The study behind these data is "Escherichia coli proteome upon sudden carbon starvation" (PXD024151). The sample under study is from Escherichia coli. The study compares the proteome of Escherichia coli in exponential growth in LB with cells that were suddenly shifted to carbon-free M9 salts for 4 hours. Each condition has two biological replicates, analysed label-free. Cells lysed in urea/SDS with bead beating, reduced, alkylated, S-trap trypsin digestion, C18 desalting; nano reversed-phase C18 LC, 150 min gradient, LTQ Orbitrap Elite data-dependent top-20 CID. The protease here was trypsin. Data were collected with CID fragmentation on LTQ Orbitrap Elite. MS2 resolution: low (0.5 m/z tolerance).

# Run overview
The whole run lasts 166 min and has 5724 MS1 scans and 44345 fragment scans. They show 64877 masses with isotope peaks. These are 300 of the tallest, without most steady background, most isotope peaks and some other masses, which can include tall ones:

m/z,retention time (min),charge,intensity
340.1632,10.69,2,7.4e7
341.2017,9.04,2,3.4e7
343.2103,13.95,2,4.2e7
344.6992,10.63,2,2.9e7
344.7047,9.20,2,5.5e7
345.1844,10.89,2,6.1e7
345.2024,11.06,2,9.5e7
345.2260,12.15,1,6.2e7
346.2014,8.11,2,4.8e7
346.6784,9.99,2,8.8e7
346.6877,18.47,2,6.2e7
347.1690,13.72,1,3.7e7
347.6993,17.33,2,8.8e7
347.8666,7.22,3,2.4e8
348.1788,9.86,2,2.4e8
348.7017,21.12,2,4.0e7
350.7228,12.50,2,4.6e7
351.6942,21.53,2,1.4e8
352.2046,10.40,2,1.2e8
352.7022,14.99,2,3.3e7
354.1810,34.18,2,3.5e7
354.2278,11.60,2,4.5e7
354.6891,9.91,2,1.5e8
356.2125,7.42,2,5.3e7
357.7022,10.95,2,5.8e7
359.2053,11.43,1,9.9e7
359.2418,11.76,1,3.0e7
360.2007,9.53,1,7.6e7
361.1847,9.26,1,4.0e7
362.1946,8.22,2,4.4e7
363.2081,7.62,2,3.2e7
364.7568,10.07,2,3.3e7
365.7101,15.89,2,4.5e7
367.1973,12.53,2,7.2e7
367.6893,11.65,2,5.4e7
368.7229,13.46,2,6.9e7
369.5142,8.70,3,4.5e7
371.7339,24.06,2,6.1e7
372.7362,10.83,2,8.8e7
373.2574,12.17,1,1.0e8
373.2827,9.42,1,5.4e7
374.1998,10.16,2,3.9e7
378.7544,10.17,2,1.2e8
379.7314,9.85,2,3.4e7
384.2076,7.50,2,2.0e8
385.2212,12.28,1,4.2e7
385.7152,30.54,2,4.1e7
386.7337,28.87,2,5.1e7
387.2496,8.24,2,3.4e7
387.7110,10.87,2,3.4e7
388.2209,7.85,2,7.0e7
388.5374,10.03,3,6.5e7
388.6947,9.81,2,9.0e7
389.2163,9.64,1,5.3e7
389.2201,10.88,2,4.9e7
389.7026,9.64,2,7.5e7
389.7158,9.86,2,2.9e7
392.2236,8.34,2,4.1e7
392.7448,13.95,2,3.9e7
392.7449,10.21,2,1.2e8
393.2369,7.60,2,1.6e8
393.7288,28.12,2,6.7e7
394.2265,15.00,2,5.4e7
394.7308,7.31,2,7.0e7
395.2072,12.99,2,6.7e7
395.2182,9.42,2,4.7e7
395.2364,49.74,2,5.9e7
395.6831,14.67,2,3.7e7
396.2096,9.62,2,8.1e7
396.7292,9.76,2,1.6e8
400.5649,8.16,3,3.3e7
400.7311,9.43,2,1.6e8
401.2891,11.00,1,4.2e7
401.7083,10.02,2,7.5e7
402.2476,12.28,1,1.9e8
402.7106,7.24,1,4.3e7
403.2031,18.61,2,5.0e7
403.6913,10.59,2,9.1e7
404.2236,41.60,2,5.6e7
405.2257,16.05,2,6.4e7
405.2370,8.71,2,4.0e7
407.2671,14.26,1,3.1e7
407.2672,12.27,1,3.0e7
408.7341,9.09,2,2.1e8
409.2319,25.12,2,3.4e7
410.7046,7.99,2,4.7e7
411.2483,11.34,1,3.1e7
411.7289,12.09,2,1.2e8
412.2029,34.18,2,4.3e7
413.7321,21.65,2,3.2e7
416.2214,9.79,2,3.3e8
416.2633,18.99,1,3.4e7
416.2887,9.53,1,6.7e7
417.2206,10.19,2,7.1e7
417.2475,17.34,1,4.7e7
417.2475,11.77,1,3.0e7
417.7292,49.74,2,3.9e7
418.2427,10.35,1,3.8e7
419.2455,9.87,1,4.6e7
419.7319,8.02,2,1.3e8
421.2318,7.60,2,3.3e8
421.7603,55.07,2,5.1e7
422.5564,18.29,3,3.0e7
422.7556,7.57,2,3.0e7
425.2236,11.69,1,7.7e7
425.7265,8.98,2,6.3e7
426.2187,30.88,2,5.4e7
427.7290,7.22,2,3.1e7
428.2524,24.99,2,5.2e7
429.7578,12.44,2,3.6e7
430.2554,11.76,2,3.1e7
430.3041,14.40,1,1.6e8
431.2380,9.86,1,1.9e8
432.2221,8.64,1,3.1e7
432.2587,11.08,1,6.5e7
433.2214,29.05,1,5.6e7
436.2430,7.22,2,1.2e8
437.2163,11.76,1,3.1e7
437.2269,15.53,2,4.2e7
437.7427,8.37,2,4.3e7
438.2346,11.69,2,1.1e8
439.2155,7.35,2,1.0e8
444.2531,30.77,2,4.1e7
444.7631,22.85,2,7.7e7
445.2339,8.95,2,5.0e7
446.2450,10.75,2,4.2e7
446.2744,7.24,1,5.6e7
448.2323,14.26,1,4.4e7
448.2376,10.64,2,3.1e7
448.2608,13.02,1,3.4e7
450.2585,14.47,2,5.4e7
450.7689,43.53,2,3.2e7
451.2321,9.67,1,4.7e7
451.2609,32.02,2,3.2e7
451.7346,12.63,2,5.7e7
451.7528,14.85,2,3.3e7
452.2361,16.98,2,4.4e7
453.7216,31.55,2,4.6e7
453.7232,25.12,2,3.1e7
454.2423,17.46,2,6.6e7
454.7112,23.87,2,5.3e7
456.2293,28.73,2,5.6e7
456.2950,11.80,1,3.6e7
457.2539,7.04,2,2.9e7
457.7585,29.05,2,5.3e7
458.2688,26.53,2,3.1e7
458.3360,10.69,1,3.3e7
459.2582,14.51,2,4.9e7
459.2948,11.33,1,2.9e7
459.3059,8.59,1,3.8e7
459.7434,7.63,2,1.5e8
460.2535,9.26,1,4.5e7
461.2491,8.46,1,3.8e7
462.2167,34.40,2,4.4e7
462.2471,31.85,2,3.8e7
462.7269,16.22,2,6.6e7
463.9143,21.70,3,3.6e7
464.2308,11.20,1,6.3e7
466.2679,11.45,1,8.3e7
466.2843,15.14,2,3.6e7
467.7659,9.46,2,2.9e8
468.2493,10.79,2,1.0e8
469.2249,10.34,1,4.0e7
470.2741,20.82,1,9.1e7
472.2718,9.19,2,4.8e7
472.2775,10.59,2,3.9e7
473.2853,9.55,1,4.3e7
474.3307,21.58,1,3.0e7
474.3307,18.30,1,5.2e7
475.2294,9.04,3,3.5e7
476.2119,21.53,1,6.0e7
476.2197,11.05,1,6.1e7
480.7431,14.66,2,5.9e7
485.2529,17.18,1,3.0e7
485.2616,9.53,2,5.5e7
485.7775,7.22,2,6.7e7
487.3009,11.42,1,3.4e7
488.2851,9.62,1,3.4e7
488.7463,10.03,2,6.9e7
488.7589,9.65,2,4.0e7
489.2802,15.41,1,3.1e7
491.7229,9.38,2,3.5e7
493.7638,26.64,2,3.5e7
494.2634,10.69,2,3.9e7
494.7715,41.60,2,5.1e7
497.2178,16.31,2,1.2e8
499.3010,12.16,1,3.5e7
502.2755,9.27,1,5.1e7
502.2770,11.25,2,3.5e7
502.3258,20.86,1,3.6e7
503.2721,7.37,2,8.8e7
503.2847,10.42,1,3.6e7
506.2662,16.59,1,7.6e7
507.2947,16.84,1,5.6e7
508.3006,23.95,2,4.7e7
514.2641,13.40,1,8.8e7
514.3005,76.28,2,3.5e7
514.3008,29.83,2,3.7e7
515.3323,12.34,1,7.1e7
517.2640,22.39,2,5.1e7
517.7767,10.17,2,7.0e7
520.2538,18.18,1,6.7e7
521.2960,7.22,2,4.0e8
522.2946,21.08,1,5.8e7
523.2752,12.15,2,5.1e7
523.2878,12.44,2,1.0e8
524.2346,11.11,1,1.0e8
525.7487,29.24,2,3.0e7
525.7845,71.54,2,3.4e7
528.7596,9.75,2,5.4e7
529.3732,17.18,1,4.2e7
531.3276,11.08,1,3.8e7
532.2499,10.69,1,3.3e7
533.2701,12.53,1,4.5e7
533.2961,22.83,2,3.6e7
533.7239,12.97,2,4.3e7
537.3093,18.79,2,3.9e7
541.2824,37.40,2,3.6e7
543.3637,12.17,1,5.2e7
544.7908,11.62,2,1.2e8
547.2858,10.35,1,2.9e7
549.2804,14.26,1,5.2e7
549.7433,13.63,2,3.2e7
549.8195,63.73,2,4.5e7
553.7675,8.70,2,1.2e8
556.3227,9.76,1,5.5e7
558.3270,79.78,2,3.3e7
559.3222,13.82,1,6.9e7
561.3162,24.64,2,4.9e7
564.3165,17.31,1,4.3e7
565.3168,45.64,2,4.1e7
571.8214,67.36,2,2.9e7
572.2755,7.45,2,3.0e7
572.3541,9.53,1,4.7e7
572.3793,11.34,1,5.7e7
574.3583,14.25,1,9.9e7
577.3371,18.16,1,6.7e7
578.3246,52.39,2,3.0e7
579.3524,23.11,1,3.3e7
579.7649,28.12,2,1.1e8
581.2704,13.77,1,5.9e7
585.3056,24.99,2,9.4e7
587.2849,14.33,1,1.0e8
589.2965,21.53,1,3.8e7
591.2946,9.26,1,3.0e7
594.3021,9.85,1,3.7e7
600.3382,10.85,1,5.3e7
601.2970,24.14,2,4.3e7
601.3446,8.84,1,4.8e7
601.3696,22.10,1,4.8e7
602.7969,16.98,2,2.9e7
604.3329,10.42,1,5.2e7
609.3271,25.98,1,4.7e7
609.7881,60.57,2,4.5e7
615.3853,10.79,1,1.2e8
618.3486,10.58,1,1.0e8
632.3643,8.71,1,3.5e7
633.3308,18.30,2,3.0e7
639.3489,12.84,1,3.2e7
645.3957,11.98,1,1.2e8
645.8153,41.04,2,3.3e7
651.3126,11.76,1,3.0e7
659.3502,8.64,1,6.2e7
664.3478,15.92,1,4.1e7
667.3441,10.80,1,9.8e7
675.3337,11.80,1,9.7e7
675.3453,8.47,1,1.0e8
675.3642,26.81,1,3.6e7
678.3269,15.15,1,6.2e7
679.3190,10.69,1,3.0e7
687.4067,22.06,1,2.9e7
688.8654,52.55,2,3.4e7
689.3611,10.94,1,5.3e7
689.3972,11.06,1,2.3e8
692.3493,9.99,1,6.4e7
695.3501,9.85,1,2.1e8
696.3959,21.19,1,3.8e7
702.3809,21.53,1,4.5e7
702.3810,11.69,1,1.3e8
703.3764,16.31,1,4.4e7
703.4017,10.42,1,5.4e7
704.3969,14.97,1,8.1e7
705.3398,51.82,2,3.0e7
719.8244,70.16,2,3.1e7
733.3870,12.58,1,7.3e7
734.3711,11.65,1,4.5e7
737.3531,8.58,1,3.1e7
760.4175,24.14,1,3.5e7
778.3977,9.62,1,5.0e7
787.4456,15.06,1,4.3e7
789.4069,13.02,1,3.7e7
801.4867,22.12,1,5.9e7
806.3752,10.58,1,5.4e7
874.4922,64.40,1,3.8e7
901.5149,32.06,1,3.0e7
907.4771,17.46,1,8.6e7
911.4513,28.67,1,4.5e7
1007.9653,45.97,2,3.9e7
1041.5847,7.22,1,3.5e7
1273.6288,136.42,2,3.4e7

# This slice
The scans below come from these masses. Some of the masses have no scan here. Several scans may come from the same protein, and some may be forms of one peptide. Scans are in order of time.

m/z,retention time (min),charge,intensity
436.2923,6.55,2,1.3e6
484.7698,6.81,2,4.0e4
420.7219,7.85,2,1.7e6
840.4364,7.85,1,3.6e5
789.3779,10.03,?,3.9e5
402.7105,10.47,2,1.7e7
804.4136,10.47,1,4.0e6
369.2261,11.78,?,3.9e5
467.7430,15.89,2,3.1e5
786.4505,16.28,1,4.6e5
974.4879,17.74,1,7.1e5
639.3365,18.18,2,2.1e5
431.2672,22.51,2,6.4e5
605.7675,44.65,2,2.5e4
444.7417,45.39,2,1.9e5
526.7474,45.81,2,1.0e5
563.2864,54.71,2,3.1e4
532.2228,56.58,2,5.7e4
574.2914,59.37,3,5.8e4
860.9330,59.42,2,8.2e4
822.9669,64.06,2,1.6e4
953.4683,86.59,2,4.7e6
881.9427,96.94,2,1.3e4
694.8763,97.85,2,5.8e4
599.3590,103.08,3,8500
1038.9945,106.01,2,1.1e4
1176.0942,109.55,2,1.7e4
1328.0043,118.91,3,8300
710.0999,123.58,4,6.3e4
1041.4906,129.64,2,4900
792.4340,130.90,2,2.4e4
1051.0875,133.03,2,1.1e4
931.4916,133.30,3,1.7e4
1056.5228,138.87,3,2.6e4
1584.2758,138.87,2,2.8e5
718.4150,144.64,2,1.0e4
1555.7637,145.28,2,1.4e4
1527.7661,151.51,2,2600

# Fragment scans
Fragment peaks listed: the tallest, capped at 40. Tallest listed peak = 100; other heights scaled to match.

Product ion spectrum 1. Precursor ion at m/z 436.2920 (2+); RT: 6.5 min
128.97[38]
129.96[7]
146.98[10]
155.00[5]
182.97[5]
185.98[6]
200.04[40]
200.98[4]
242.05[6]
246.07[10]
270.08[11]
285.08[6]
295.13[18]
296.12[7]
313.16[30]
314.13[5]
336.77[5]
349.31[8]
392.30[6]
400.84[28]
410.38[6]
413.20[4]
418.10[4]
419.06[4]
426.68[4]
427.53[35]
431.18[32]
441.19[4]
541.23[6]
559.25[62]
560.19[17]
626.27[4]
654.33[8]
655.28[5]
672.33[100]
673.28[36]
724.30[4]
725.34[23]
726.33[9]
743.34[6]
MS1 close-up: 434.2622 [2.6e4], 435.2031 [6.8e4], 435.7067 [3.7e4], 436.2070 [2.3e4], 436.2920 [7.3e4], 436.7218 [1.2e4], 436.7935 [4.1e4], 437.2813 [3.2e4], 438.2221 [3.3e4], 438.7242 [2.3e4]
Fragment ions: y_1 +K at 146.98, y_2 +V at 246.07, y_4 +GQ at 431.18, y_5 +K at 559.25, y_6 +I at 672.33, y_6^2 at 336.77, y_7^2 +K at 400.84, b_2 +AK at 200.04, b_3 +I at 313.16, b_4 +K at 441.19, b_6 +GQ at 626.27, b_7 +V at 725.34, y_1-18 at 128.97, y_5-18 at 541.23, y_6-18 at 654.33, b_2-17 at 182.97, b_3-18 at 295.13, a_3 at 285.08, precursor-18^2 at 427.53, y_5 isotope at 560.19, y_6 isotope at 673.28, b_7 isotope at 726.33
Candidate: AKIKGQVK [very strong]

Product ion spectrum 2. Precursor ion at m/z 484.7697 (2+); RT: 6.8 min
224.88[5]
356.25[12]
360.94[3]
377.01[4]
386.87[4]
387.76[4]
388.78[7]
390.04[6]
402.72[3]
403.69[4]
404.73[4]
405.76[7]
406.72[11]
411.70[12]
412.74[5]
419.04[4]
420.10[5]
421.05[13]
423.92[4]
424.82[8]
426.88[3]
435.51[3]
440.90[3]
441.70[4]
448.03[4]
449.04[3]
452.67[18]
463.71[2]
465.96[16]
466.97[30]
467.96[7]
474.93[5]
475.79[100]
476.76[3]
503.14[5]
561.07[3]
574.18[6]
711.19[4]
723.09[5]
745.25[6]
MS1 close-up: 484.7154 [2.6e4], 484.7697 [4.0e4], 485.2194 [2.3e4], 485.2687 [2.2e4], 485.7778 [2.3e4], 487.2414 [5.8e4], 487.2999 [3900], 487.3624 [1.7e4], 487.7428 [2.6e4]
Fragment ions: y_3 +SRK at 390.04, y_4 +I at 503.14, y_5 +A at 574.18, y_6 +H at 711.19, y_6^2 at 356.25, y_7^2 +Q at 420.10, b_4 at 465.96, b_3-18 at 377.01, b_4-18 at 448.03, b_5-18 at 561.07, precursor-18^2 at 475.79
Candidate: EQHAISRK [very strong]

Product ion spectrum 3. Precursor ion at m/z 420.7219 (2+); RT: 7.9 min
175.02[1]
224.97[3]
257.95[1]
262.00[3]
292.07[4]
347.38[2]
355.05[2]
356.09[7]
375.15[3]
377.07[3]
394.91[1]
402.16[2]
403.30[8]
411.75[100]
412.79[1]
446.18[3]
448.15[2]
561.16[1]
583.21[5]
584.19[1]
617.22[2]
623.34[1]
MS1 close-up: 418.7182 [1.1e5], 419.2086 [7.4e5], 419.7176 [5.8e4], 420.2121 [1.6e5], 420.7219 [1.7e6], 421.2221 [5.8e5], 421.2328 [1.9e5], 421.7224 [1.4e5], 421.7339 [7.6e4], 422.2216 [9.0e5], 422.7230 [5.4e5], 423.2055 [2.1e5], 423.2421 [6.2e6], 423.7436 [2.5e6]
Compared with scan 2, the neutral mass is about 128.10 Da lighter. Shifted by that mass, divided by the ion's charge: scan 2's y_3 to 262.00 (y_2 here), y_4 to 375.15 (y_3 here), y_5 to 446.18 (y_4 here), y_6 to 583.21 (y_5 here), y_6^2 to 292.07 (y_5^2 here).
Fragment ions: y_1 +R at 175.02, y_2 +S at 262.00, y_3 +I at 375.15, y_4 +A at 446.18, y_5 +H at 583.21, y_5^2 at 292.07, y_6^2 +Q at 356.09, b_2 +EQ at 257.95, b_3-18 at 377.07, b_5-18 at 561.16, precursor-18^2 at 411.75, y_5 isotope at 584.19
Candidate: EQHAISR [very strong]

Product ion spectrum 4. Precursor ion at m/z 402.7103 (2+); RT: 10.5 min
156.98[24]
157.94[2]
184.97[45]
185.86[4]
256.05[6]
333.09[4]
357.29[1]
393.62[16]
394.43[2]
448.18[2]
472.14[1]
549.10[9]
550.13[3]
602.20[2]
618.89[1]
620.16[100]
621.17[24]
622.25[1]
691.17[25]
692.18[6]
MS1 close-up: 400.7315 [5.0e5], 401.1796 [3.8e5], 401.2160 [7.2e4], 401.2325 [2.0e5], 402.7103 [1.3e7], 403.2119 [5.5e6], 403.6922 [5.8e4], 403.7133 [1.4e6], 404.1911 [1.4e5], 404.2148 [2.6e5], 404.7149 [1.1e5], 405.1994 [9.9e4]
Fragment ions: y_3 +GEK at 333.09, y_4 +D at 448.18, y_5 +T at 549.10, y_6 +A at 620.16, y_7 +A at 691.17, b_2 +IA at 184.97, b_3 +A at 256.05, b_5 +TD at 472.14, y_6-18 at 602.20, a_2 at 156.98, precursor-18^2 at 393.62, y_5 isotope at 550.13, y_6 isotope at 621.17, y_7 isotope at 692.18
Candidate: IAATDGEK [very strong]

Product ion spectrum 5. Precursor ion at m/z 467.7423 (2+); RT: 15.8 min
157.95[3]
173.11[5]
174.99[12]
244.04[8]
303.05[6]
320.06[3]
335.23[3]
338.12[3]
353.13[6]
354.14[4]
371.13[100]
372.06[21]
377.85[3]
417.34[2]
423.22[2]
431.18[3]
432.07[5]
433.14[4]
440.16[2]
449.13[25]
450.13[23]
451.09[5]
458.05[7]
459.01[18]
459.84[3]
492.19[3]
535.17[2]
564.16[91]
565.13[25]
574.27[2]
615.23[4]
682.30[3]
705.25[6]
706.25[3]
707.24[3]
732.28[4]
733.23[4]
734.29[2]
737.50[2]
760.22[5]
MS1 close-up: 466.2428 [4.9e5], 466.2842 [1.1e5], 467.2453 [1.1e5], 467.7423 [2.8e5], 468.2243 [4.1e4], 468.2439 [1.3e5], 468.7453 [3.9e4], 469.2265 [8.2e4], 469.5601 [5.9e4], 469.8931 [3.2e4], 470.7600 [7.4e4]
Fragment ions: y_1 +R at 174.99, y_3 +PV at 371.13, y_5 +ED at 615.23, b_2 +YR at 320.06, b_3 +E at 449.13, b_4 +D at 564.16, b_6 +PV at 760.22, y_1-17 at 157.95, y_3-18 at 353.13, b_2-17 at 303.05, b_3-18 at 431.18, b_3-17 at 432.07, a_6 at 732.28, y_3 isotope at 372.06, b_4 isotope at 565.13
Candidate: YREDPVR [very strong]

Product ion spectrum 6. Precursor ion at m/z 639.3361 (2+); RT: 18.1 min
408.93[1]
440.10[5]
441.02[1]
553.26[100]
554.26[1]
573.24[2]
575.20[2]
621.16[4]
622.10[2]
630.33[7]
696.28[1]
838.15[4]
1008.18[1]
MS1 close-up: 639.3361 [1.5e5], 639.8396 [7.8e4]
Fragment ions: y_4 at 440.10, y_11^2 at 553.26, b_9 at 838.15, precursor-18^2 at 630.33, y_4 isotope at 441.02
Candidate: ATPPQSGAQPPAR [strong]

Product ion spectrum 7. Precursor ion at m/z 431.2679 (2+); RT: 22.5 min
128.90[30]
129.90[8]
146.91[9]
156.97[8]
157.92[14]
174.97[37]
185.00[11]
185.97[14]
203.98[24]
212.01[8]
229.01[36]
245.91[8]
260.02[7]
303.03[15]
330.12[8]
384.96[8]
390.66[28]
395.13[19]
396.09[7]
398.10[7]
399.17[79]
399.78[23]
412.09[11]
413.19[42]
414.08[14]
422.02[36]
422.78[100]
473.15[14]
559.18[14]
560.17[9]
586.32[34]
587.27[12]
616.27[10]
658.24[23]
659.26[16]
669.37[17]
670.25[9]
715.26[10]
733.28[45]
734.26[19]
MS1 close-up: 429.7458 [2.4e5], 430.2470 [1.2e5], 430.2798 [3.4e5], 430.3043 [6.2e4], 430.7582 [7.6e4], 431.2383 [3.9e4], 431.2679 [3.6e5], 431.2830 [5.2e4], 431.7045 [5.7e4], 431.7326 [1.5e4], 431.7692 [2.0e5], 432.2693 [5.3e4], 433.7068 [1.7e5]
Fragment ions: y_1 +K at 146.91, b_2 +MK at 260.02, b_5 +KID at 616.27, b_6 +V at 715.26, precursor-18^2 at 422.02
Candidate: MKKIDVK [weak]

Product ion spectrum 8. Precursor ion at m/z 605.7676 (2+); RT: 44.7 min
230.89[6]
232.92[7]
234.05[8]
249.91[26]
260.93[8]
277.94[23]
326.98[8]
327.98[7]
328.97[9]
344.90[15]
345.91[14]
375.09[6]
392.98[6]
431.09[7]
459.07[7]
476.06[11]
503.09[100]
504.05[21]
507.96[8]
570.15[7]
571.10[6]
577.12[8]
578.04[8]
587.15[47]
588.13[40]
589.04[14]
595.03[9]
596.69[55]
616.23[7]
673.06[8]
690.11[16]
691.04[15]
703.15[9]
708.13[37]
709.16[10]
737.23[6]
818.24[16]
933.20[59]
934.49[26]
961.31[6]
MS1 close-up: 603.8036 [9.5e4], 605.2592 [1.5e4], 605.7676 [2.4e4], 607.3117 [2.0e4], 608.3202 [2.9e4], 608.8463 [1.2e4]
Fragment ions: y_2 +SK at 234.05, y_5 +PGD at 503.09, y_6 +L at 616.23, y_7 +S at 703.15, y_8 +D at 818.24, y_9 +D at 933.20, b_2 +NY at 277.94, b_3 +D at 392.98, b_4 +D at 507.96, b_5 +S at 595.03, b_6 +L at 708.13, b_2-17 at 260.93, b_3-18 at 375.09, b_5-18 at 577.12, b_5-17 at 578.04, b_6-18 at 690.11, a_2 at 249.91, precursor-18^2 at 596.69, y_5 isotope at 504.05, b_6 isotope at 709.16
Candidate: NYDDSLPGDSK [very strong]

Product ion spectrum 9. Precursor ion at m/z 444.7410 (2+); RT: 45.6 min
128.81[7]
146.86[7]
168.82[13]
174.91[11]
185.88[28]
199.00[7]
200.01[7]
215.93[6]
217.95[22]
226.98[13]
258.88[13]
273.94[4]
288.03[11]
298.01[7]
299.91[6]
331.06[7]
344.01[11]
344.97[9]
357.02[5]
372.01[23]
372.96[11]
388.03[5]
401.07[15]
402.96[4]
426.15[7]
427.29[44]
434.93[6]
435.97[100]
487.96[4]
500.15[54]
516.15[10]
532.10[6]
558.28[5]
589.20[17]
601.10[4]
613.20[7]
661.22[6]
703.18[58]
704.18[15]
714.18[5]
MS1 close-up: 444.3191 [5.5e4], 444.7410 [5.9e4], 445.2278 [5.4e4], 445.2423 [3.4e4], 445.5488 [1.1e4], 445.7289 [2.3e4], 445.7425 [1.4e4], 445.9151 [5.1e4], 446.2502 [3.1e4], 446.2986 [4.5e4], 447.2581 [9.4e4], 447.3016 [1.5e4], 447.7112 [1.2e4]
Fragment ions: y_1 +R at 174.91, y_2 +L at 288.03, y_3 +L at 401.07, y_4 +M at 532.10, y_5 +G at 589.20, y_6 +N at 703.18, b_2 +GQ at 185.88, b_3 +N at 299.91, b_4 +G at 357.02, b_5 +M at 487.96, b_6 +L at 601.10, b_7 +L at 714.18, b_2-17 at 168.82, precursor-18^2 at 435.97, y_6 isotope at 704.18
Candidate: GQNGMLLR [very strong]

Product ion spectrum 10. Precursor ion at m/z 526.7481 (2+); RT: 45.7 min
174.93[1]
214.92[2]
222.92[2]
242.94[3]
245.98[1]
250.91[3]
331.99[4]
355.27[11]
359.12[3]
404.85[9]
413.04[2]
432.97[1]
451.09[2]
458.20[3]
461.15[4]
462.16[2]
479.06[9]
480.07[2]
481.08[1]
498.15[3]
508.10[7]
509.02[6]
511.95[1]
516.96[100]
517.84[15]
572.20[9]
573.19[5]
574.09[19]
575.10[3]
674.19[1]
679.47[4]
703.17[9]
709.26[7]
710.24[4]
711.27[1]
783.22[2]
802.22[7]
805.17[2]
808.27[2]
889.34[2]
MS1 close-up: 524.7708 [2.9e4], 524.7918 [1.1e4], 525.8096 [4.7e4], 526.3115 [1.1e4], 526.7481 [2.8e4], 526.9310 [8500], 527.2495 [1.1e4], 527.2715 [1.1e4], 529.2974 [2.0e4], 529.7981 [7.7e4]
Fragment ions: y_1 +R at 174.93, y_5 at 574.09, y_6 +E at 703.17, y_7 +V at 802.22, b_2 +YS at 250.91, b_4 +VE at 479.06, b_3-18 at 331.99, b_4-18 at 461.15, a_2 at 222.92, a_4 at 451.09, b_4 isotope at 480.07, y_5 isotope at 575.10
Candidate: YSVEPNGMR [very strong]

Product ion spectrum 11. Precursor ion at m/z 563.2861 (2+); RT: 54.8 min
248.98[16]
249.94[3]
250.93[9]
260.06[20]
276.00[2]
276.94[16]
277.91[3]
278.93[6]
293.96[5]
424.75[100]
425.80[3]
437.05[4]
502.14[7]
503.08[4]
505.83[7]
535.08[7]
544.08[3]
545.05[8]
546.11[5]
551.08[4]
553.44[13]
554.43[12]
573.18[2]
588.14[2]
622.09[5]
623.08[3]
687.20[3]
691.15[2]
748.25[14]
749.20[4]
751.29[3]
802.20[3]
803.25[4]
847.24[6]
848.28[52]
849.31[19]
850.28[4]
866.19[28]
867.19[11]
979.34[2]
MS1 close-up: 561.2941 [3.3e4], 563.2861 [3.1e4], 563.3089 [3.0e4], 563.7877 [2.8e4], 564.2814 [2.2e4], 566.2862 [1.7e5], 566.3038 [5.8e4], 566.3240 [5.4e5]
Fragment ions: y_2 +LK at 260.06, y_6 at 691.15, y_7 +G at 748.25, y_8 +V at 847.24, b_2 +DY at 278.93, b_6 at 623.08, b_7 +K at 751.29, b_8 +D at 866.19, b_9 +L at 979.34, b_8-18 at 848.28, a_2 at 250.93, y_7 isotope at 749.20, b_8-18 isotope at 849.31, b_8 isotope at 867.19
Candidate: DYVGGMKDLK [very strong]

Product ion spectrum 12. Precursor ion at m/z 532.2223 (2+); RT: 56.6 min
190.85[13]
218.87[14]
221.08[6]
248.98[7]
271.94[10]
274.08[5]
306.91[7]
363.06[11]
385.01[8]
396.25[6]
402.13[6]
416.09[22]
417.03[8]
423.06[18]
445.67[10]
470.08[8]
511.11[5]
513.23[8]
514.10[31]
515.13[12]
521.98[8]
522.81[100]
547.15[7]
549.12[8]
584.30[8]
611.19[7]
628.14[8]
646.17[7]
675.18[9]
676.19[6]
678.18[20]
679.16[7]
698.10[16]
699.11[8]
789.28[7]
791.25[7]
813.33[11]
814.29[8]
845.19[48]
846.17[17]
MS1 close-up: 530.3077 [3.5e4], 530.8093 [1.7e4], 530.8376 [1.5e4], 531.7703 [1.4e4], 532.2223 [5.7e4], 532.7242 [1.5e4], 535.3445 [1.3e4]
Fragment ions: y_2 +C(cam)K at 306.91, y_3 +Y at 470.08, y_4 +N at 584.30, y_5 +N at 698.10, y_6 +F at 845.19, y_6^2 at 423.06, b_2 +SM at 218.87, a_2 at 190.85, precursor-18^2 at 522.81, y_5 isotope at 699.11, y_6 isotope at 846.17
Candidate: SMFNNYC(cam)K [very strong]

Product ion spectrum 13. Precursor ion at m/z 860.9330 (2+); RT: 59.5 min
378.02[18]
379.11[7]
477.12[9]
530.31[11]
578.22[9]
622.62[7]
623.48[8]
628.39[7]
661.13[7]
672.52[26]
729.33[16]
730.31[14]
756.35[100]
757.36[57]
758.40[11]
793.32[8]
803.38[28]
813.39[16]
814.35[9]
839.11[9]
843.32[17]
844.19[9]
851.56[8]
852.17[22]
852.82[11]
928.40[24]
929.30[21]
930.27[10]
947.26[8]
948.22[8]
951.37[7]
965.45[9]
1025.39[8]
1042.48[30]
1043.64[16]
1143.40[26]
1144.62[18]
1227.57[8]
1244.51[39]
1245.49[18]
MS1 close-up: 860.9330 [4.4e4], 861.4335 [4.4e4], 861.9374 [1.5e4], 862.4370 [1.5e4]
Fragment ions: y_4 at 530.31, y_6 +PE at 756.35, y_8 +AT at 928.40, y_9 +N at 1042.48, y_10 +T at 1143.40, y_11 +T at 1244.51, y_11^2 at 622.62, y_12^2 +V at 672.52, y_14^2 +FD at 803.38, b_3 +DFD at 378.02, b_4 +V at 477.12, b_5 +T at 578.22, b_7 +TN at 793.32, b_9 +AT at 965.45, y_9-17 at 1025.39, y_11-17 at 1227.57, b_6-18 at 661.13, b_9-18 at 947.26, b_9-17 at 948.22, precursor-18^2 at 852.17, precursor-17^2 at 852.82, b_3 isotope at 379.11, y_6 isotope at 757.36, y_9 isotope at 1043.64, y_11 isotope at 1245.49
Candidate: DFDVTTNATPEQVRK [very strong]

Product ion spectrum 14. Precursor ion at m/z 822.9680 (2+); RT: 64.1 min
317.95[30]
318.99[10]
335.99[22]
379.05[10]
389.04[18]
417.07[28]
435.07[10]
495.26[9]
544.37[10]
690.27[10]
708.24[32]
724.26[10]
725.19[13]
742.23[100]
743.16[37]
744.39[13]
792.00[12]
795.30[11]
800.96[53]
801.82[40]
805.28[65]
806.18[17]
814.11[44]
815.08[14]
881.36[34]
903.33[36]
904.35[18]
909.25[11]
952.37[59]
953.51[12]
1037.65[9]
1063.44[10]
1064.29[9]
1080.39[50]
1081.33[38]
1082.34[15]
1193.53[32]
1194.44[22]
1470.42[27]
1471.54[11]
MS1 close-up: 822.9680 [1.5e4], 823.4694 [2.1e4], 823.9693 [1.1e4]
Fragment ions: y_5 at 544.37, y_7 +PT at 742.23, b_3 +AYT at 335.99, b_4 +V at 435.07, b_8 at 903.33, b_14 at 1470.42, y_7-18 at 724.26, y_7-17 at 725.19, b_3-18 at 317.95, b_4-18 at 417.07, precursor-18^2 at 814.11, y_7 isotope at 743.16, b_8 isotope at 904.35, b_14 isotope at 1471.54
Candidate: AYTVIQARPTAGLQR [strong]

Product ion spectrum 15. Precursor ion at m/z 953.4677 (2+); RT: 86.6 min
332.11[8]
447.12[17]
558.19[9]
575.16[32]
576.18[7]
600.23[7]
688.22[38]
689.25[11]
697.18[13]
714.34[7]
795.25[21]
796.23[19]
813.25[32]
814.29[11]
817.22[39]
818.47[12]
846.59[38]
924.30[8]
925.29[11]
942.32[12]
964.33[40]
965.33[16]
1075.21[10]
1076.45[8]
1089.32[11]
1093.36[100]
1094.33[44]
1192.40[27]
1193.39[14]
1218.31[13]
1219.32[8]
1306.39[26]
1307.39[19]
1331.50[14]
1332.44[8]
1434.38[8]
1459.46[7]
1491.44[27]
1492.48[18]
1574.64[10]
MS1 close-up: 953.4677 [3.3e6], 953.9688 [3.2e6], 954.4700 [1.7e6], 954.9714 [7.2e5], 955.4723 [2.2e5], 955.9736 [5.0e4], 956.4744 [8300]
Fragment ions: y_3 +GQK at 332.11, y_4 +D at 447.12, y_5 +Q at 575.16, y_6 +I at 688.22, y_7 +E at 817.22, y_8 +F at 964.33, y_9 +E at 1093.36, y_10 +V at 1192.40, y_11 +N at 1306.39, y_12 +Q at 1434.38, y_13 +G at 1491.44, y_15^2 +AE at 846.59, b_6 at 600.23, b_7 +N at 714.34, b_8 +V at 813.25, b_9 +E at 942.32, b_10 +F at 1089.32, b_11 +E at 1218.31, b_12 +I at 1331.50, b_13 +Q at 1459.46, b_14 +D at 1574.64, y_5-17 at 558.19, b_7-17 at 697.18, b_8-18 at 795.25, b_9-18 at 924.30, b_9-17 at 925.29, y_5 isotope at 576.18, y_6 isotope at 689.25, b_8 isotope at 814.29, y_8 isotope at 965.33, y_9 isotope at 1094.33, y_10 isotope at 1193.39, b_11 isotope at 1219.32, y_11 isotope at 1307.39, b_12 isotope at 1332.44, y_13 isotope at 1492.48
Candidate: TLAEGQNVEFEIQDGQK [very strong]

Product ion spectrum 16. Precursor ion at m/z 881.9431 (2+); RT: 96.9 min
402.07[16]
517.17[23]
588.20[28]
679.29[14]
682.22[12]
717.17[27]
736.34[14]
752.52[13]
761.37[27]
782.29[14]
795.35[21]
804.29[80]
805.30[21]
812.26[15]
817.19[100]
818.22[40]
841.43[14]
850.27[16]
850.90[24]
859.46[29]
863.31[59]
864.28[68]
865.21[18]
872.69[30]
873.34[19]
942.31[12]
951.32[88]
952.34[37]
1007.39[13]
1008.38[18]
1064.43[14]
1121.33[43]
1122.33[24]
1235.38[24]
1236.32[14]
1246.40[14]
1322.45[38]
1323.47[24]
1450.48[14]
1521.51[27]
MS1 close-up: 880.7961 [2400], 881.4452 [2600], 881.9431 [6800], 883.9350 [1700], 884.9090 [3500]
Fragment ions: y_3 +LNR at 402.07, y_4 +D at 517.17, y_5 +A at 588.20, y_6 +E at 717.17, y_7 +S at 804.29, y_8 +F at 951.32, y_9 +L at 1064.43, y_10 +G at 1121.33, y_11 +N at 1235.38, y_12 +S at 1322.45, y_13 +Q at 1450.48, y_14 +A at 1521.51, y_14^2 at 761.37, b_8 at 812.26, b_12 at 1246.40, b_7-17 at 682.22, b_8-17 at 795.35, b_9-17 at 942.31, precursor-18^2 at 872.69, y_7 isotope at 805.30, y_8 isotope at 952.34, y_10 isotope at 1122.33, y_11 isotope at 1236.32, y_12 isotope at 1323.47
Candidate: LQAQSNGLFSEADLNR [very strong]

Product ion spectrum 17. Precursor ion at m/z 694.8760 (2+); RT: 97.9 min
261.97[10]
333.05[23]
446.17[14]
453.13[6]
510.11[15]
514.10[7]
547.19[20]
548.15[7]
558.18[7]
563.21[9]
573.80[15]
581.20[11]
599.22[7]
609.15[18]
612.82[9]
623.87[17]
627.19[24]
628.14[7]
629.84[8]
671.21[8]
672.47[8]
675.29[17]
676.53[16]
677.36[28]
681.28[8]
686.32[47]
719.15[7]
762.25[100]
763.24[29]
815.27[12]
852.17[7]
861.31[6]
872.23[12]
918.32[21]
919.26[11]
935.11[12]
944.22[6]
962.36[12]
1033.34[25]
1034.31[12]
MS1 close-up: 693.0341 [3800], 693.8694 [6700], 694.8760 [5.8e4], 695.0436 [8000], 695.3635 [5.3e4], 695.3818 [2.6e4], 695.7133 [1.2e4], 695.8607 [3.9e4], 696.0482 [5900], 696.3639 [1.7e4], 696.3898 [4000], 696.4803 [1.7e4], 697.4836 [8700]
Fragment ions: y_2 +SR at 261.97, y_3 +A at 333.05, y_4 +L at 446.17, y_5 +T at 547.19, y_6 +Q at 675.29, y_7 +S at 762.25, y_8 +V at 861.31, y_9 +G at 918.32, y_10 +D at 1033.34, y_11^2 +L at 573.80, b_6 at 627.19, b_4-18 at 453.13, b_5-18 at 510.11, b_6-18 at 609.15, a_6 at 599.22, y_5 isotope at 548.15, b_6 isotope at 628.14, y_7 isotope at 763.24, y_9 isotope at 919.26, y_10 isotope at 1034.31
Candidate: ELLDGVSQTLASR [very strong]

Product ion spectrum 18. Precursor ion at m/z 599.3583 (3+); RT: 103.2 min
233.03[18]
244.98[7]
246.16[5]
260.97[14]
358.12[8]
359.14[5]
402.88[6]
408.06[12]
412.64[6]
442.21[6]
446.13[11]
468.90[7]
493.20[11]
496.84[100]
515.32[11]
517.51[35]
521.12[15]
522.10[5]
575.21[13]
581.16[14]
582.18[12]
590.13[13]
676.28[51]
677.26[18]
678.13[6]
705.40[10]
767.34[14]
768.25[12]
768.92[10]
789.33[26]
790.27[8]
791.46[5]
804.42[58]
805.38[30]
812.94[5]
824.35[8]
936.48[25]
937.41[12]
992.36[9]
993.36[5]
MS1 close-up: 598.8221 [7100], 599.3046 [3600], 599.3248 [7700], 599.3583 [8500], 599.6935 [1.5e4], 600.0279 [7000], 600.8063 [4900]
Fragment ions: y_4 at 442.21, y_7 +PNN at 767.34, y_8 +G at 824.35, y_8^2 at 412.64, y_10 +PA at 992.36, y_10^2 at 496.84, b_7 at 705.40, b_8 +V at 804.42, b_8^2 at 402.88, b_11^2 +PAG at 515.32, b_8 isotope at 805.38, y_10 isotope at 993.36
Candidate: GIKLPPVVPAGPNNPLGR [strong]

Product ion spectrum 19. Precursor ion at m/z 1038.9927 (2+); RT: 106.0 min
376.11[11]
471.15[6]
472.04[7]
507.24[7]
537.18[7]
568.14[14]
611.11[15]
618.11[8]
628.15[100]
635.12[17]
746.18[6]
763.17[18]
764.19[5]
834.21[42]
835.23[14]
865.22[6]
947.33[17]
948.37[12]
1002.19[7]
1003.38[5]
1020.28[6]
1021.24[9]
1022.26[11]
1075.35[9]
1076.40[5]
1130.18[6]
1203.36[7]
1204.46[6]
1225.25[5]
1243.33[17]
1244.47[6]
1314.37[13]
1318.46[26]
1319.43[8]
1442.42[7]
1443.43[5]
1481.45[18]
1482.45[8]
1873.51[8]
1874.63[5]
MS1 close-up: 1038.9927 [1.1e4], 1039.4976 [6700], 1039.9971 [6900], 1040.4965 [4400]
Fragment ions: y_4 at 376.11, y_5 +M at 507.24, y_6 +Q at 635.12, y_7 +Q at 763.17, y_8 +A at 834.21, y_9 +I at 947.33, y_10 +Q at 1075.35, y_11 +Q at 1203.36, y_12 +D at 1318.46, y_13 +Y at 1481.45, b_8 at 1002.19, b_9 +Q at 1130.18, b_10 +I at 1243.33, b_11 +A at 1314.37, b_12 +Q at 1442.42, b_16 at 1873.51, y_6-17 at 618.11, y_7-17 at 746.18, b_10-18 at 1225.25, a_5 at 568.14, y_7 isotope at 764.19, y_8 isotope at 835.23, y_9 isotope at 948.37, b_8 isotope at 1003.38, y_10 isotope at 1076.40, y_11 isotope at 1204.46, b_10 isotope at 1244.47, y_12 isotope at 1319.43, b_12 isotope at 1443.43, y_13 isotope at 1482.45, b_16 isotope at 1874.63
Candidate: LYTSMYDQQIAQQMTAGK [very strong]

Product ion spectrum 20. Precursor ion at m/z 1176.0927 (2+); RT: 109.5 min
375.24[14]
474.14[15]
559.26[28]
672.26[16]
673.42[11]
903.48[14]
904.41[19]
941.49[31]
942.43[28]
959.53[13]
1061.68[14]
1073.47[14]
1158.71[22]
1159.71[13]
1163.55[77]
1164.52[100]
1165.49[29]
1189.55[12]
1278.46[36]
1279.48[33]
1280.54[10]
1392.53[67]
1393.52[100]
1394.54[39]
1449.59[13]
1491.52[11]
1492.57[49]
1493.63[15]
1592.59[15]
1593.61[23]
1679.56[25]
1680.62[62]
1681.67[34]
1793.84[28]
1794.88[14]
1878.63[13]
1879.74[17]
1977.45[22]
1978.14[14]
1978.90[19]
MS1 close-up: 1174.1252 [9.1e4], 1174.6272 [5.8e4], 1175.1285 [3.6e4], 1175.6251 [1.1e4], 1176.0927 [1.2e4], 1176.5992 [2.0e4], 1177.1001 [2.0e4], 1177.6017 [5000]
Fragment ions: y_3 +IDK at 375.24, y_4 +V at 474.14, y_8 at 903.48, y_10 +PY at 1163.55, y_11 +D at 1278.46, y_12 +N at 1392.53, y_13 +V at 1491.52, y_14 +T at 1592.59, y_15 +S at 1679.56, b_5 at 559.26, b_6 +I at 672.26, b_9 +STV at 959.53, b_10 +N at 1073.47, b_9-18 at 941.49, y_11 isotope at 1279.48
Candidate: MVTQVISTVNDPYSDQVVIDK [strong]

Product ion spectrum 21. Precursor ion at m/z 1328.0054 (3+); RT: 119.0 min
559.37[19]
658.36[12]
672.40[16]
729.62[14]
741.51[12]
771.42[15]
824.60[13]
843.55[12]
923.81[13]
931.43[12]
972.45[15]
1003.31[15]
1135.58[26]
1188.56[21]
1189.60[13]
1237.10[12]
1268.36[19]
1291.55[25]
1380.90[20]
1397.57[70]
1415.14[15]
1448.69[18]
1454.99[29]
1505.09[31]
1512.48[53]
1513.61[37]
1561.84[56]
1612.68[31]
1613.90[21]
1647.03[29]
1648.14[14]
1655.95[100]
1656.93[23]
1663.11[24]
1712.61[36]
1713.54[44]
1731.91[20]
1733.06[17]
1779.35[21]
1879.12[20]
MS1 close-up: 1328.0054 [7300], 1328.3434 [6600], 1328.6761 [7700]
Fragment ions: y_6 at 658.36, y_8 +GQ at 843.55, y_9 +E at 972.45, y_10 +Y at 1135.58, y_12 +GV at 1291.55, y_19^2 at 1003.31, y_26^2 at 1397.57, y_27^2 +D at 1454.99, y_28^2 +N at 1512.48, y_29^2 +V at 1561.84, y_30^2 +T at 1612.68, y_31^2 +S at 1655.95, y_32^2 +I at 1712.61, b_5 at 559.37, b_6 +I at 672.40, b_11 at 1188.56, b_13 +PY at 1448.69, b_31^2 at 1663.11, b_27-18^2 at 1415.14, b_11 isotope at 1189.60
Candidate: MVTQVISTVNDPYSDQVVIDKGSVN(deam)GVYEGQPVISDK [moderate] or MVTQVISTVNDPYSDQ(deam)VVIDKGSVNGVYEGQPVISDK [very weak] or MVTQVISTVN(deam)DPYSDQVVIDKGSVNGVYEGQPVISDK [very weak]

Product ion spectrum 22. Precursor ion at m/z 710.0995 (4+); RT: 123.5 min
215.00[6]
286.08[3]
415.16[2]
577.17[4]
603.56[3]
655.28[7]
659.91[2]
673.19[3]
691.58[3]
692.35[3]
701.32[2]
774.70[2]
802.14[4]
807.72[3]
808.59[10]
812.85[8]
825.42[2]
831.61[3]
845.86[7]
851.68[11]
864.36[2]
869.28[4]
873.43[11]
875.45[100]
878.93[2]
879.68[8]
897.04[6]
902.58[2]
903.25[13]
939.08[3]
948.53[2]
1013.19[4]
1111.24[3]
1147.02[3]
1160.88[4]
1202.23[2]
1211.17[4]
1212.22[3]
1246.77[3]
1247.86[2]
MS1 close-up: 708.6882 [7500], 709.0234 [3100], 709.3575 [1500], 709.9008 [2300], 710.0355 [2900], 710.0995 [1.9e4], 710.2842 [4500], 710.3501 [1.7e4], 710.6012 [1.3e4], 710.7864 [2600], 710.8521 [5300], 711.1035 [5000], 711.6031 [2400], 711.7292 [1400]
Fragment ions: y_18^2 at 948.53, y_19^2 +E at 1013.19, b_2 +TL at 215.00, b_4 +AE at 415.16
Candidate: TLAEGQNVEFEIQDGQKGPAAVNVTAI and a calcium ion in place of two protons (+37.947 Da), position not fixed by the fragments [weak]

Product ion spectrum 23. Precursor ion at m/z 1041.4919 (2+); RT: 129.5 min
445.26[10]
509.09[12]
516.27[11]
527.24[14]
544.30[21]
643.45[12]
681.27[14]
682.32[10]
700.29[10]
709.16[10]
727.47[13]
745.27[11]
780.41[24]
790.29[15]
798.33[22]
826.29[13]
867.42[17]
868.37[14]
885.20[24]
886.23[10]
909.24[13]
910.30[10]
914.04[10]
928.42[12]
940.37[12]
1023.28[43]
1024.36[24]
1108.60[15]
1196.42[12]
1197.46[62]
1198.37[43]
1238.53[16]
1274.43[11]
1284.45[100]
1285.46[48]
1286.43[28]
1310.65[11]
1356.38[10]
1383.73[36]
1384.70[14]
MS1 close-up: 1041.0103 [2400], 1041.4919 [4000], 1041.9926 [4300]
Fragment ions: y_5 at 544.30, y_6 +V at 643.45, y_7 +F at 790.29, y_10 +PFY at 1197.46, y_11 +S at 1284.45, y_12 +V at 1383.73, b_7 at 798.33, b_8 +S at 885.20, b_4-18 at 509.09, b_6-18 at 681.27, b_7-18 at 780.41, b_8-18 at 867.42, b_11-18 at 1274.43, b_4 or y_5-17 at 527.24, b_8 isotope at 886.23, y_10 isotope at 1198.37, y_11 isotope at 1285.46, y_12 isotope at 1384.70
Candidate: TYM(ox)DTAVSPFYFVSNAPR [very strong]

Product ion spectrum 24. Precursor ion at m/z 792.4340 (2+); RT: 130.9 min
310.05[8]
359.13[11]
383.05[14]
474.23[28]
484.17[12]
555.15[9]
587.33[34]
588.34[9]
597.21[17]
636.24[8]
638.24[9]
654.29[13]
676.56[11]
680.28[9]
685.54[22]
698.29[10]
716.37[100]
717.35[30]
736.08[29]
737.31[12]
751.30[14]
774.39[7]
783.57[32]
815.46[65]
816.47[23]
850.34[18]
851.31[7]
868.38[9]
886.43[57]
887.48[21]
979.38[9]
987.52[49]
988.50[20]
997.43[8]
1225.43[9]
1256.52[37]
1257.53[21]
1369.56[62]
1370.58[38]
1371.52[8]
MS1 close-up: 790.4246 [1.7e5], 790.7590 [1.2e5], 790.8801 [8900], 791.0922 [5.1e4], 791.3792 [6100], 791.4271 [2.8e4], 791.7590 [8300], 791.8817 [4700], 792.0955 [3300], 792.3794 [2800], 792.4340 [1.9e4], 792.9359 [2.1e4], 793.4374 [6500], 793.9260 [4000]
Fragment ions: y_3 +VLK at 359.13, y_4 +D at 474.23, y_5 +L at 587.33, y_6 +E at 716.37, y_7 +V at 815.46, y_8 +A at 886.43, y_9 +T at 987.52, y_12 +N(-nh3)GD at 1256.52, y_13 +L at 1369.56, y_13^2 at 685.54, y_14^2 +T at 736.08, b_6 at 597.21, b_7 +T at 698.29, b_9 +AV at 868.38, b_10 +E at 997.43, b_12 +LD at 1225.43, b_3-18 at 310.05, b_7-18 at 680.28, b_8-18 at 751.30, b_9-18 at 850.34, b_10-18 at 979.38, precursor-18^2 at 783.57, y_5 isotope at 588.34, y_6 isotope at 717.35, y_7 isotope at 816.47, y_8 isotope at 887.48, y_9 isotope at 988.50, y_12 isotope at 1257.53, y_13 isotope at 1370.58
Candidate: LTLN(-nh3)GDTAVELDVLK [moderate]

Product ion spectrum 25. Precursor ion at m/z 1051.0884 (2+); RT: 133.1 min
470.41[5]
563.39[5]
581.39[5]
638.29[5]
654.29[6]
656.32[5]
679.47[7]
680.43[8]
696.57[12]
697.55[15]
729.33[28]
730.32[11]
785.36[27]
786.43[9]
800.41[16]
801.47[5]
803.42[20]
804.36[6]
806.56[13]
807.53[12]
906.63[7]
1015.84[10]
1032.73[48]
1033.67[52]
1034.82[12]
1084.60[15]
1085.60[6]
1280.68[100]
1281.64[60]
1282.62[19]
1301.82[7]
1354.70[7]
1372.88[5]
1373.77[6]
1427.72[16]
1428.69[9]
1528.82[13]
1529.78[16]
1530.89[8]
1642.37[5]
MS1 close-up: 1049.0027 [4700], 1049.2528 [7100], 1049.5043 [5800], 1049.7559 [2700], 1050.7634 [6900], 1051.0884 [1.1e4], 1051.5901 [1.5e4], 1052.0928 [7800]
Fragment ions: y_7 at 729.33, y_8 +A at 800.41, y_11 +GNI at 1084.60, y_13 +PV at 1280.68, y_14 +F at 1427.72, y_15 +T at 1528.82, b_13 at 1301.82, b_14 +A at 1372.88, y_18-18^2 at 906.63, b_7-18 at 656.32, b_8-18 at 803.42, b_14-18 at 1354.70, y_7 isotope at 730.32, y_8 isotope at 801.47, y_11 isotope at 1085.60, y_13 isotope at 1281.64, y_14 isotope at 1428.69
Candidate: GLTSTITFPVGNIAPEGSVIK [strong]

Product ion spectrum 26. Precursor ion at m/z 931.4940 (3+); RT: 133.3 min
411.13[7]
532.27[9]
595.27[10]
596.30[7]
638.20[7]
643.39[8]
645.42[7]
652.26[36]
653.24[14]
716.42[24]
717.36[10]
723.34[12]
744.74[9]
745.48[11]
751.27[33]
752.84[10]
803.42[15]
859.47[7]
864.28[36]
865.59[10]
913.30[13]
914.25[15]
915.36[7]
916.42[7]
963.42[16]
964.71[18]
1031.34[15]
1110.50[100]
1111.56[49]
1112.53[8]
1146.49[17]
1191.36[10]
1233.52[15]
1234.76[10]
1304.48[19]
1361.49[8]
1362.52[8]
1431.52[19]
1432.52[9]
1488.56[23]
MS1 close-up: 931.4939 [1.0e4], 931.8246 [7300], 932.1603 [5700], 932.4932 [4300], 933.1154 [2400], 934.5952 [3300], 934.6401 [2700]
Fragment ions: y_6 at 532.27, y_7 +L at 645.42, y_9 +SA at 803.42, y_10 +L at 916.42, y_11 +D at 1031.34, y_12 +D at 1146.49, y_13 +S at 1233.52, y_15 +PT at 1431.52, y_16 +G at 1488.56, y_16^2 at 744.74, y_21^2 at 964.71, b_6 at 638.20, b_7 +L at 751.27, b_8 +I at 864.28, b_9 +V at 963.42, b_12 +NGG at 1191.36, b_13 +L at 1304.48, b_14 +G at 1361.49, y_8 or y_15^2 at 716.42, b_14 isotope at 1362.52, y_15 isotope at 1432.52
Candidate: SQHADVLIVNGGLGPTSDDLSALAAATAK [very strong]

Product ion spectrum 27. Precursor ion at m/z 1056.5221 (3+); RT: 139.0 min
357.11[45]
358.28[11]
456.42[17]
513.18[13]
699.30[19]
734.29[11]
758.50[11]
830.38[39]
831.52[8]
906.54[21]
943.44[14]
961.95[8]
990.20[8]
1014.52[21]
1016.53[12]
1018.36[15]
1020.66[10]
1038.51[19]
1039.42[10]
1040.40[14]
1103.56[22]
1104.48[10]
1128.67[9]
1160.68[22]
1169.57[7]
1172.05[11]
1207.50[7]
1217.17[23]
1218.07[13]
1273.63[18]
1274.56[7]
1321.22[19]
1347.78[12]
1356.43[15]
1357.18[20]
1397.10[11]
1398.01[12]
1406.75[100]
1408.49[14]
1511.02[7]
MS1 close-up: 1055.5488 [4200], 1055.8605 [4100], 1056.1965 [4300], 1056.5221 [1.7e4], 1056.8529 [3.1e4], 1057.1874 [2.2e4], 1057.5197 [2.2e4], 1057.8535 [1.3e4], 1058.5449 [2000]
Fragment ions: y_3 +PIK at 357.11, y_4 +V at 456.42, y_5 +G at 513.18, y_7 +DA at 699.30, y_8 +M at 830.38, y_9 +L at 943.44, y_10 +A at 1014.52, b_7 at 758.50, b_10 +SNG at 1016.53, b_11 +S at 1103.56, b_14 +SSM at 1408.49, b_24^2 at 1169.57, b_28^2 at 1356.43, b_31^2 +VPI at 1511.02, b_24-18^2 at 1160.68, b_28-18^2 at 1347.78, b_29-18^2 at 1397.10, y_3 isotope at 358.28, y_8 isotope at 831.52, b_11 isotope at 1104.48
Candidate: VVSEITESNGSSSMASVC(cam)GASLALMDAGVPIK [strong]

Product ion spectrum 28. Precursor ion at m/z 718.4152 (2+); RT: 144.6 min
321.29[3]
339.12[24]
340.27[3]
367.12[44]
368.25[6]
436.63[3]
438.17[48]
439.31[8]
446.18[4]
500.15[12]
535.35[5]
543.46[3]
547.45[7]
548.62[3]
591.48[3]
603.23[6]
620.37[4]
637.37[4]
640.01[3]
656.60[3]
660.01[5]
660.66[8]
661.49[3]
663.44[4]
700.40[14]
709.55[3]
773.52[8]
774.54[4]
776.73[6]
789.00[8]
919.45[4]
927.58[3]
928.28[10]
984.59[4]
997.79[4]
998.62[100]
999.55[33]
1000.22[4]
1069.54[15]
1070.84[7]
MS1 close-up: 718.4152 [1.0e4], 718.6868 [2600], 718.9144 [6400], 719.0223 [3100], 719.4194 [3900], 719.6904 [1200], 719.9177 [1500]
Fragment ions: y_4 at 446.18, y_5 +T at 547.45, y_6 +L at 660.66, y_7 +I at 773.52, y_10 +PGA at 998.62, y_10^2 at 500.15, y_11 +A at 1069.54, y_13^2 +GI at 620.37, b_4 at 367.12, b_5 +A at 438.17, b_6 +P at 535.35, b_8 +GA at 663.44, a_4 at 339.12, precursor-18^2 at 709.55, b_4 isotope at 368.25, b_5 isotope at 439.31, y_5 isotope at 548.62, y_6 isotope at 661.49, y_7 isotope at 774.54, y_10 isotope at 999.55
Candidate: VN(-nh3)GIAPGAILTDALK [moderate]

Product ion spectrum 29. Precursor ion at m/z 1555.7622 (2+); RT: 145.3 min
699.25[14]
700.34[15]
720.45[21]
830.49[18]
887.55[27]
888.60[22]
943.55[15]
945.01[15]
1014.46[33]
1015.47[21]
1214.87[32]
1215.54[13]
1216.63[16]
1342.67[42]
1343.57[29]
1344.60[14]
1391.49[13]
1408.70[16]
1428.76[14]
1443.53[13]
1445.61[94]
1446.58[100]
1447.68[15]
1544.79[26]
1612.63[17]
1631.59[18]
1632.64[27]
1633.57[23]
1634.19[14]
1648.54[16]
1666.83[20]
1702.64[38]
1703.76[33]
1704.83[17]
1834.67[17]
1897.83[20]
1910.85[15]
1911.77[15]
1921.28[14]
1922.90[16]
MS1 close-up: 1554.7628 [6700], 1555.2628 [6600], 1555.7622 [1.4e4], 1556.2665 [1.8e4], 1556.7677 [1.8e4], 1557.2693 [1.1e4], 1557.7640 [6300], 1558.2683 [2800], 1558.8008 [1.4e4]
Compared with scan 27, the neutral mass is about 57.03 Da lighter. Shared peaks include scan 27's b_14, y_7, y_8, y_9 and y_10.
Fragment ions: y_7 at 699.25, y_8 +M at 830.49, y_9 +L at 943.55, y_10 +A at 1014.46, y_12 +SL at 1214.87, y_14 +GA at 1342.67, y_15 +C at 1445.61, y_16 +V at 1544.79, y_17 +S at 1631.59, y_18 +A at 1702.64, b_14 at 1408.70, y_15-17 at 1428.76, b_14-17 at 1391.49, b_17-17 at 1648.54, y_10 isotope at 1015.47, y_14 isotope at 1343.57, y_15 isotope at 1446.58, y_18 isotope at 1703.76
Candidate: VVSEITESNGSSSMASVCGASLALMDAGVPIK [strong]

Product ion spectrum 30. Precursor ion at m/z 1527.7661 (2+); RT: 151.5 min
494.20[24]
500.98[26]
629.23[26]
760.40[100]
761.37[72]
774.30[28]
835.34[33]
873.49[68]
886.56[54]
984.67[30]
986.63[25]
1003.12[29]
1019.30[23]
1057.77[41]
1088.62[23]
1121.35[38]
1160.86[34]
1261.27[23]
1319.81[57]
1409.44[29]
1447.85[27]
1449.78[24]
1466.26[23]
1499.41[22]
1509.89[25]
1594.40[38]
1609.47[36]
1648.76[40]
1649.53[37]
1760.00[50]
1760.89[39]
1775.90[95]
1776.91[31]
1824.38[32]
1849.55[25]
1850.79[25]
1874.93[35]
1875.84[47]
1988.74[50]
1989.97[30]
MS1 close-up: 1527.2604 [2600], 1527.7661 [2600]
Fragment ions: y_7 at 760.40, y_8 +I at 873.49, y_9 +L at 986.63, y_10 +A at 1057.77, y_12 +DF at 1319.81, y_13 +Q at 1447.85, y_16 +QEA at 1775.90, y_17 +V at 1874.93, b_5-17 at 500.98, y_16 isotope at 1776.91, y_17 isotope at 1875.84
Candidate: QTGC(cam)AMLC(cam)AANVQEAQDFALISQIATLK with an M+2 precursor [weak] or QTGC(cam)AMLC(cam)AAN(deam)VQEAQDFALISQIATLK with an M+1 precursor [very weak]

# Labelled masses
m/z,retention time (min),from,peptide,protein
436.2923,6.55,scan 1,AKIKGQVK,cspC
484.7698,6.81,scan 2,EQHAISRK,pcnB
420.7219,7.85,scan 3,EQHAISR,pcnB
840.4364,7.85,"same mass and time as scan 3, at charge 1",EQHAISR,pcnB
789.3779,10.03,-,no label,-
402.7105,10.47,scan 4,IAATDGEK,pnp
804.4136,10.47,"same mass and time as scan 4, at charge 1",IAATDGEK,pnp
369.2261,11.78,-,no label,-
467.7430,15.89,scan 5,YREDPVR,pcnB
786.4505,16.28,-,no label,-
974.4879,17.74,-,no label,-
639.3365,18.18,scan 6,ATPPQSGAQPPAR,mreC
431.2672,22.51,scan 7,MKKIDVK (only a guess),"dut, if the peptide is right"
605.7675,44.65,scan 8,NYDDSLPGDSK,flgJ
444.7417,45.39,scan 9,GQNGMLLR,pcnB
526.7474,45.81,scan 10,YSVEPNGMR,ynhG
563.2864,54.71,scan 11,DYVGGMKDLK,pcnB
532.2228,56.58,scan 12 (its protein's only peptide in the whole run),SMFNNYC(cam)K,azuC (rests on one peptide)
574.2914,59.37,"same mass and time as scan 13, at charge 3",DFDVTTNATPEQVRK,pcnB
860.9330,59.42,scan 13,DFDVTTNATPEQVRK,pcnB
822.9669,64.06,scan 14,AYTVIQARPTAGLQR,mreC
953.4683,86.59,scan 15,TLAEGQNVEFEIQDGQK,cspC
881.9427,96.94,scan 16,LQAQSNGLFSEADLNR,radD
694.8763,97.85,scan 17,ELLDGVSQTLASR,mreC
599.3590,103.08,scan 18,GIKLPPVVPAGPNNPLGR,ynhG
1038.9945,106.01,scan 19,LYTSMYDQQIAQQMTAGK,flgJ
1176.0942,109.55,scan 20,MVTQVISTVNDPYSDQVVIDK,mreC
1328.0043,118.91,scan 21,MVTQVISTVNDPYSDQVVIDKGSVN(deam)GVYEGQPVISDK (site uncertain),mreC
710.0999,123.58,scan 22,TLAEGQNVEFEIQDGQKGPAAVNVTAI with a calcium ion in place of two protons (+37.947 Da) (unlocalised) (only a guess),"cspC, if the peptide is right"
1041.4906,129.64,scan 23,TYM(ox)DTAVSPFYFVSNAPR,mreC
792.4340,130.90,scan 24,LTLN(-nh3)GDTAVELDVLK (uncertain),"gltA, if the peptide is right"
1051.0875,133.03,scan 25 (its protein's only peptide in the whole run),GLTSTITFPVGNIAPEGSVIK,yjhG (rests on one peptide)
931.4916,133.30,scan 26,SQHADVLIVNGGLGPTSDDLSALAAATAK,yfaY
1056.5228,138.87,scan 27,VVSEITESNGSSSMASVC(cam)GASLALMDAGVPIK,pnp
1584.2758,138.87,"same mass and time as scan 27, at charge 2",VVSEITESNGSSSMASVC(cam)GASLALMDAGVPIK,pnp
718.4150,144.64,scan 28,VN(-nh3)GIAPGAILTDALK (uncertain),"hdhA, if the peptide is right"
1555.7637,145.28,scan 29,VVSEITESNGSSSMASVCGASLALMDAGVPIK,pnp
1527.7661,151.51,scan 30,QTGC(cam)AMLC(cam)AANVQEAQDFALISQIATLK with an M+2 precursor (uncertain),"ydbK, if the peptide is right"

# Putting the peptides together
- Scans 1 and 15: 2 peptides of Cold shock-like protein CspC (cspC, P0A9Y8). These scans cover residues 2-9 and 43-59 of its 69 residues. Scan 22 may belong here too.
- Scans 2, 3, 5, 9, 11 and 13: 6 peptides of Poly(A) polymerase I (pcnB, P0ABF3). These scans cover residues 35-42, 80-94, 140-147, 179-188 and 202-208 of its 465 residues.
- Scans 4, 27 and 29: 2 peptides of Polyribonucleotide nucleotidyltransferase (pnp, Q8X9M3). These scans cover residues 427-458 and 597-604 of its 711 residues.
- Scans 6, 14, 17, 20, 21 and 23: 6 peptides of Cell shape-determining protein MreC (mreC, P16926). These scans cover residues 40-70, 119-155, 248-262 and 350-362 of its 367 residues.
- Scans 8 and 19: 2 peptides of Peptidoglycan hydrolase FlgJ (flgJ, P75942). These scans cover residues 69-86 and 140-150 of its 313 residues.
- Scans 10 and 18: 2 peptides of Probable L,D-transpeptidase YnhG (ynhG, P76193). These scans cover residues 161-178 and 239-247 of its 334 residues.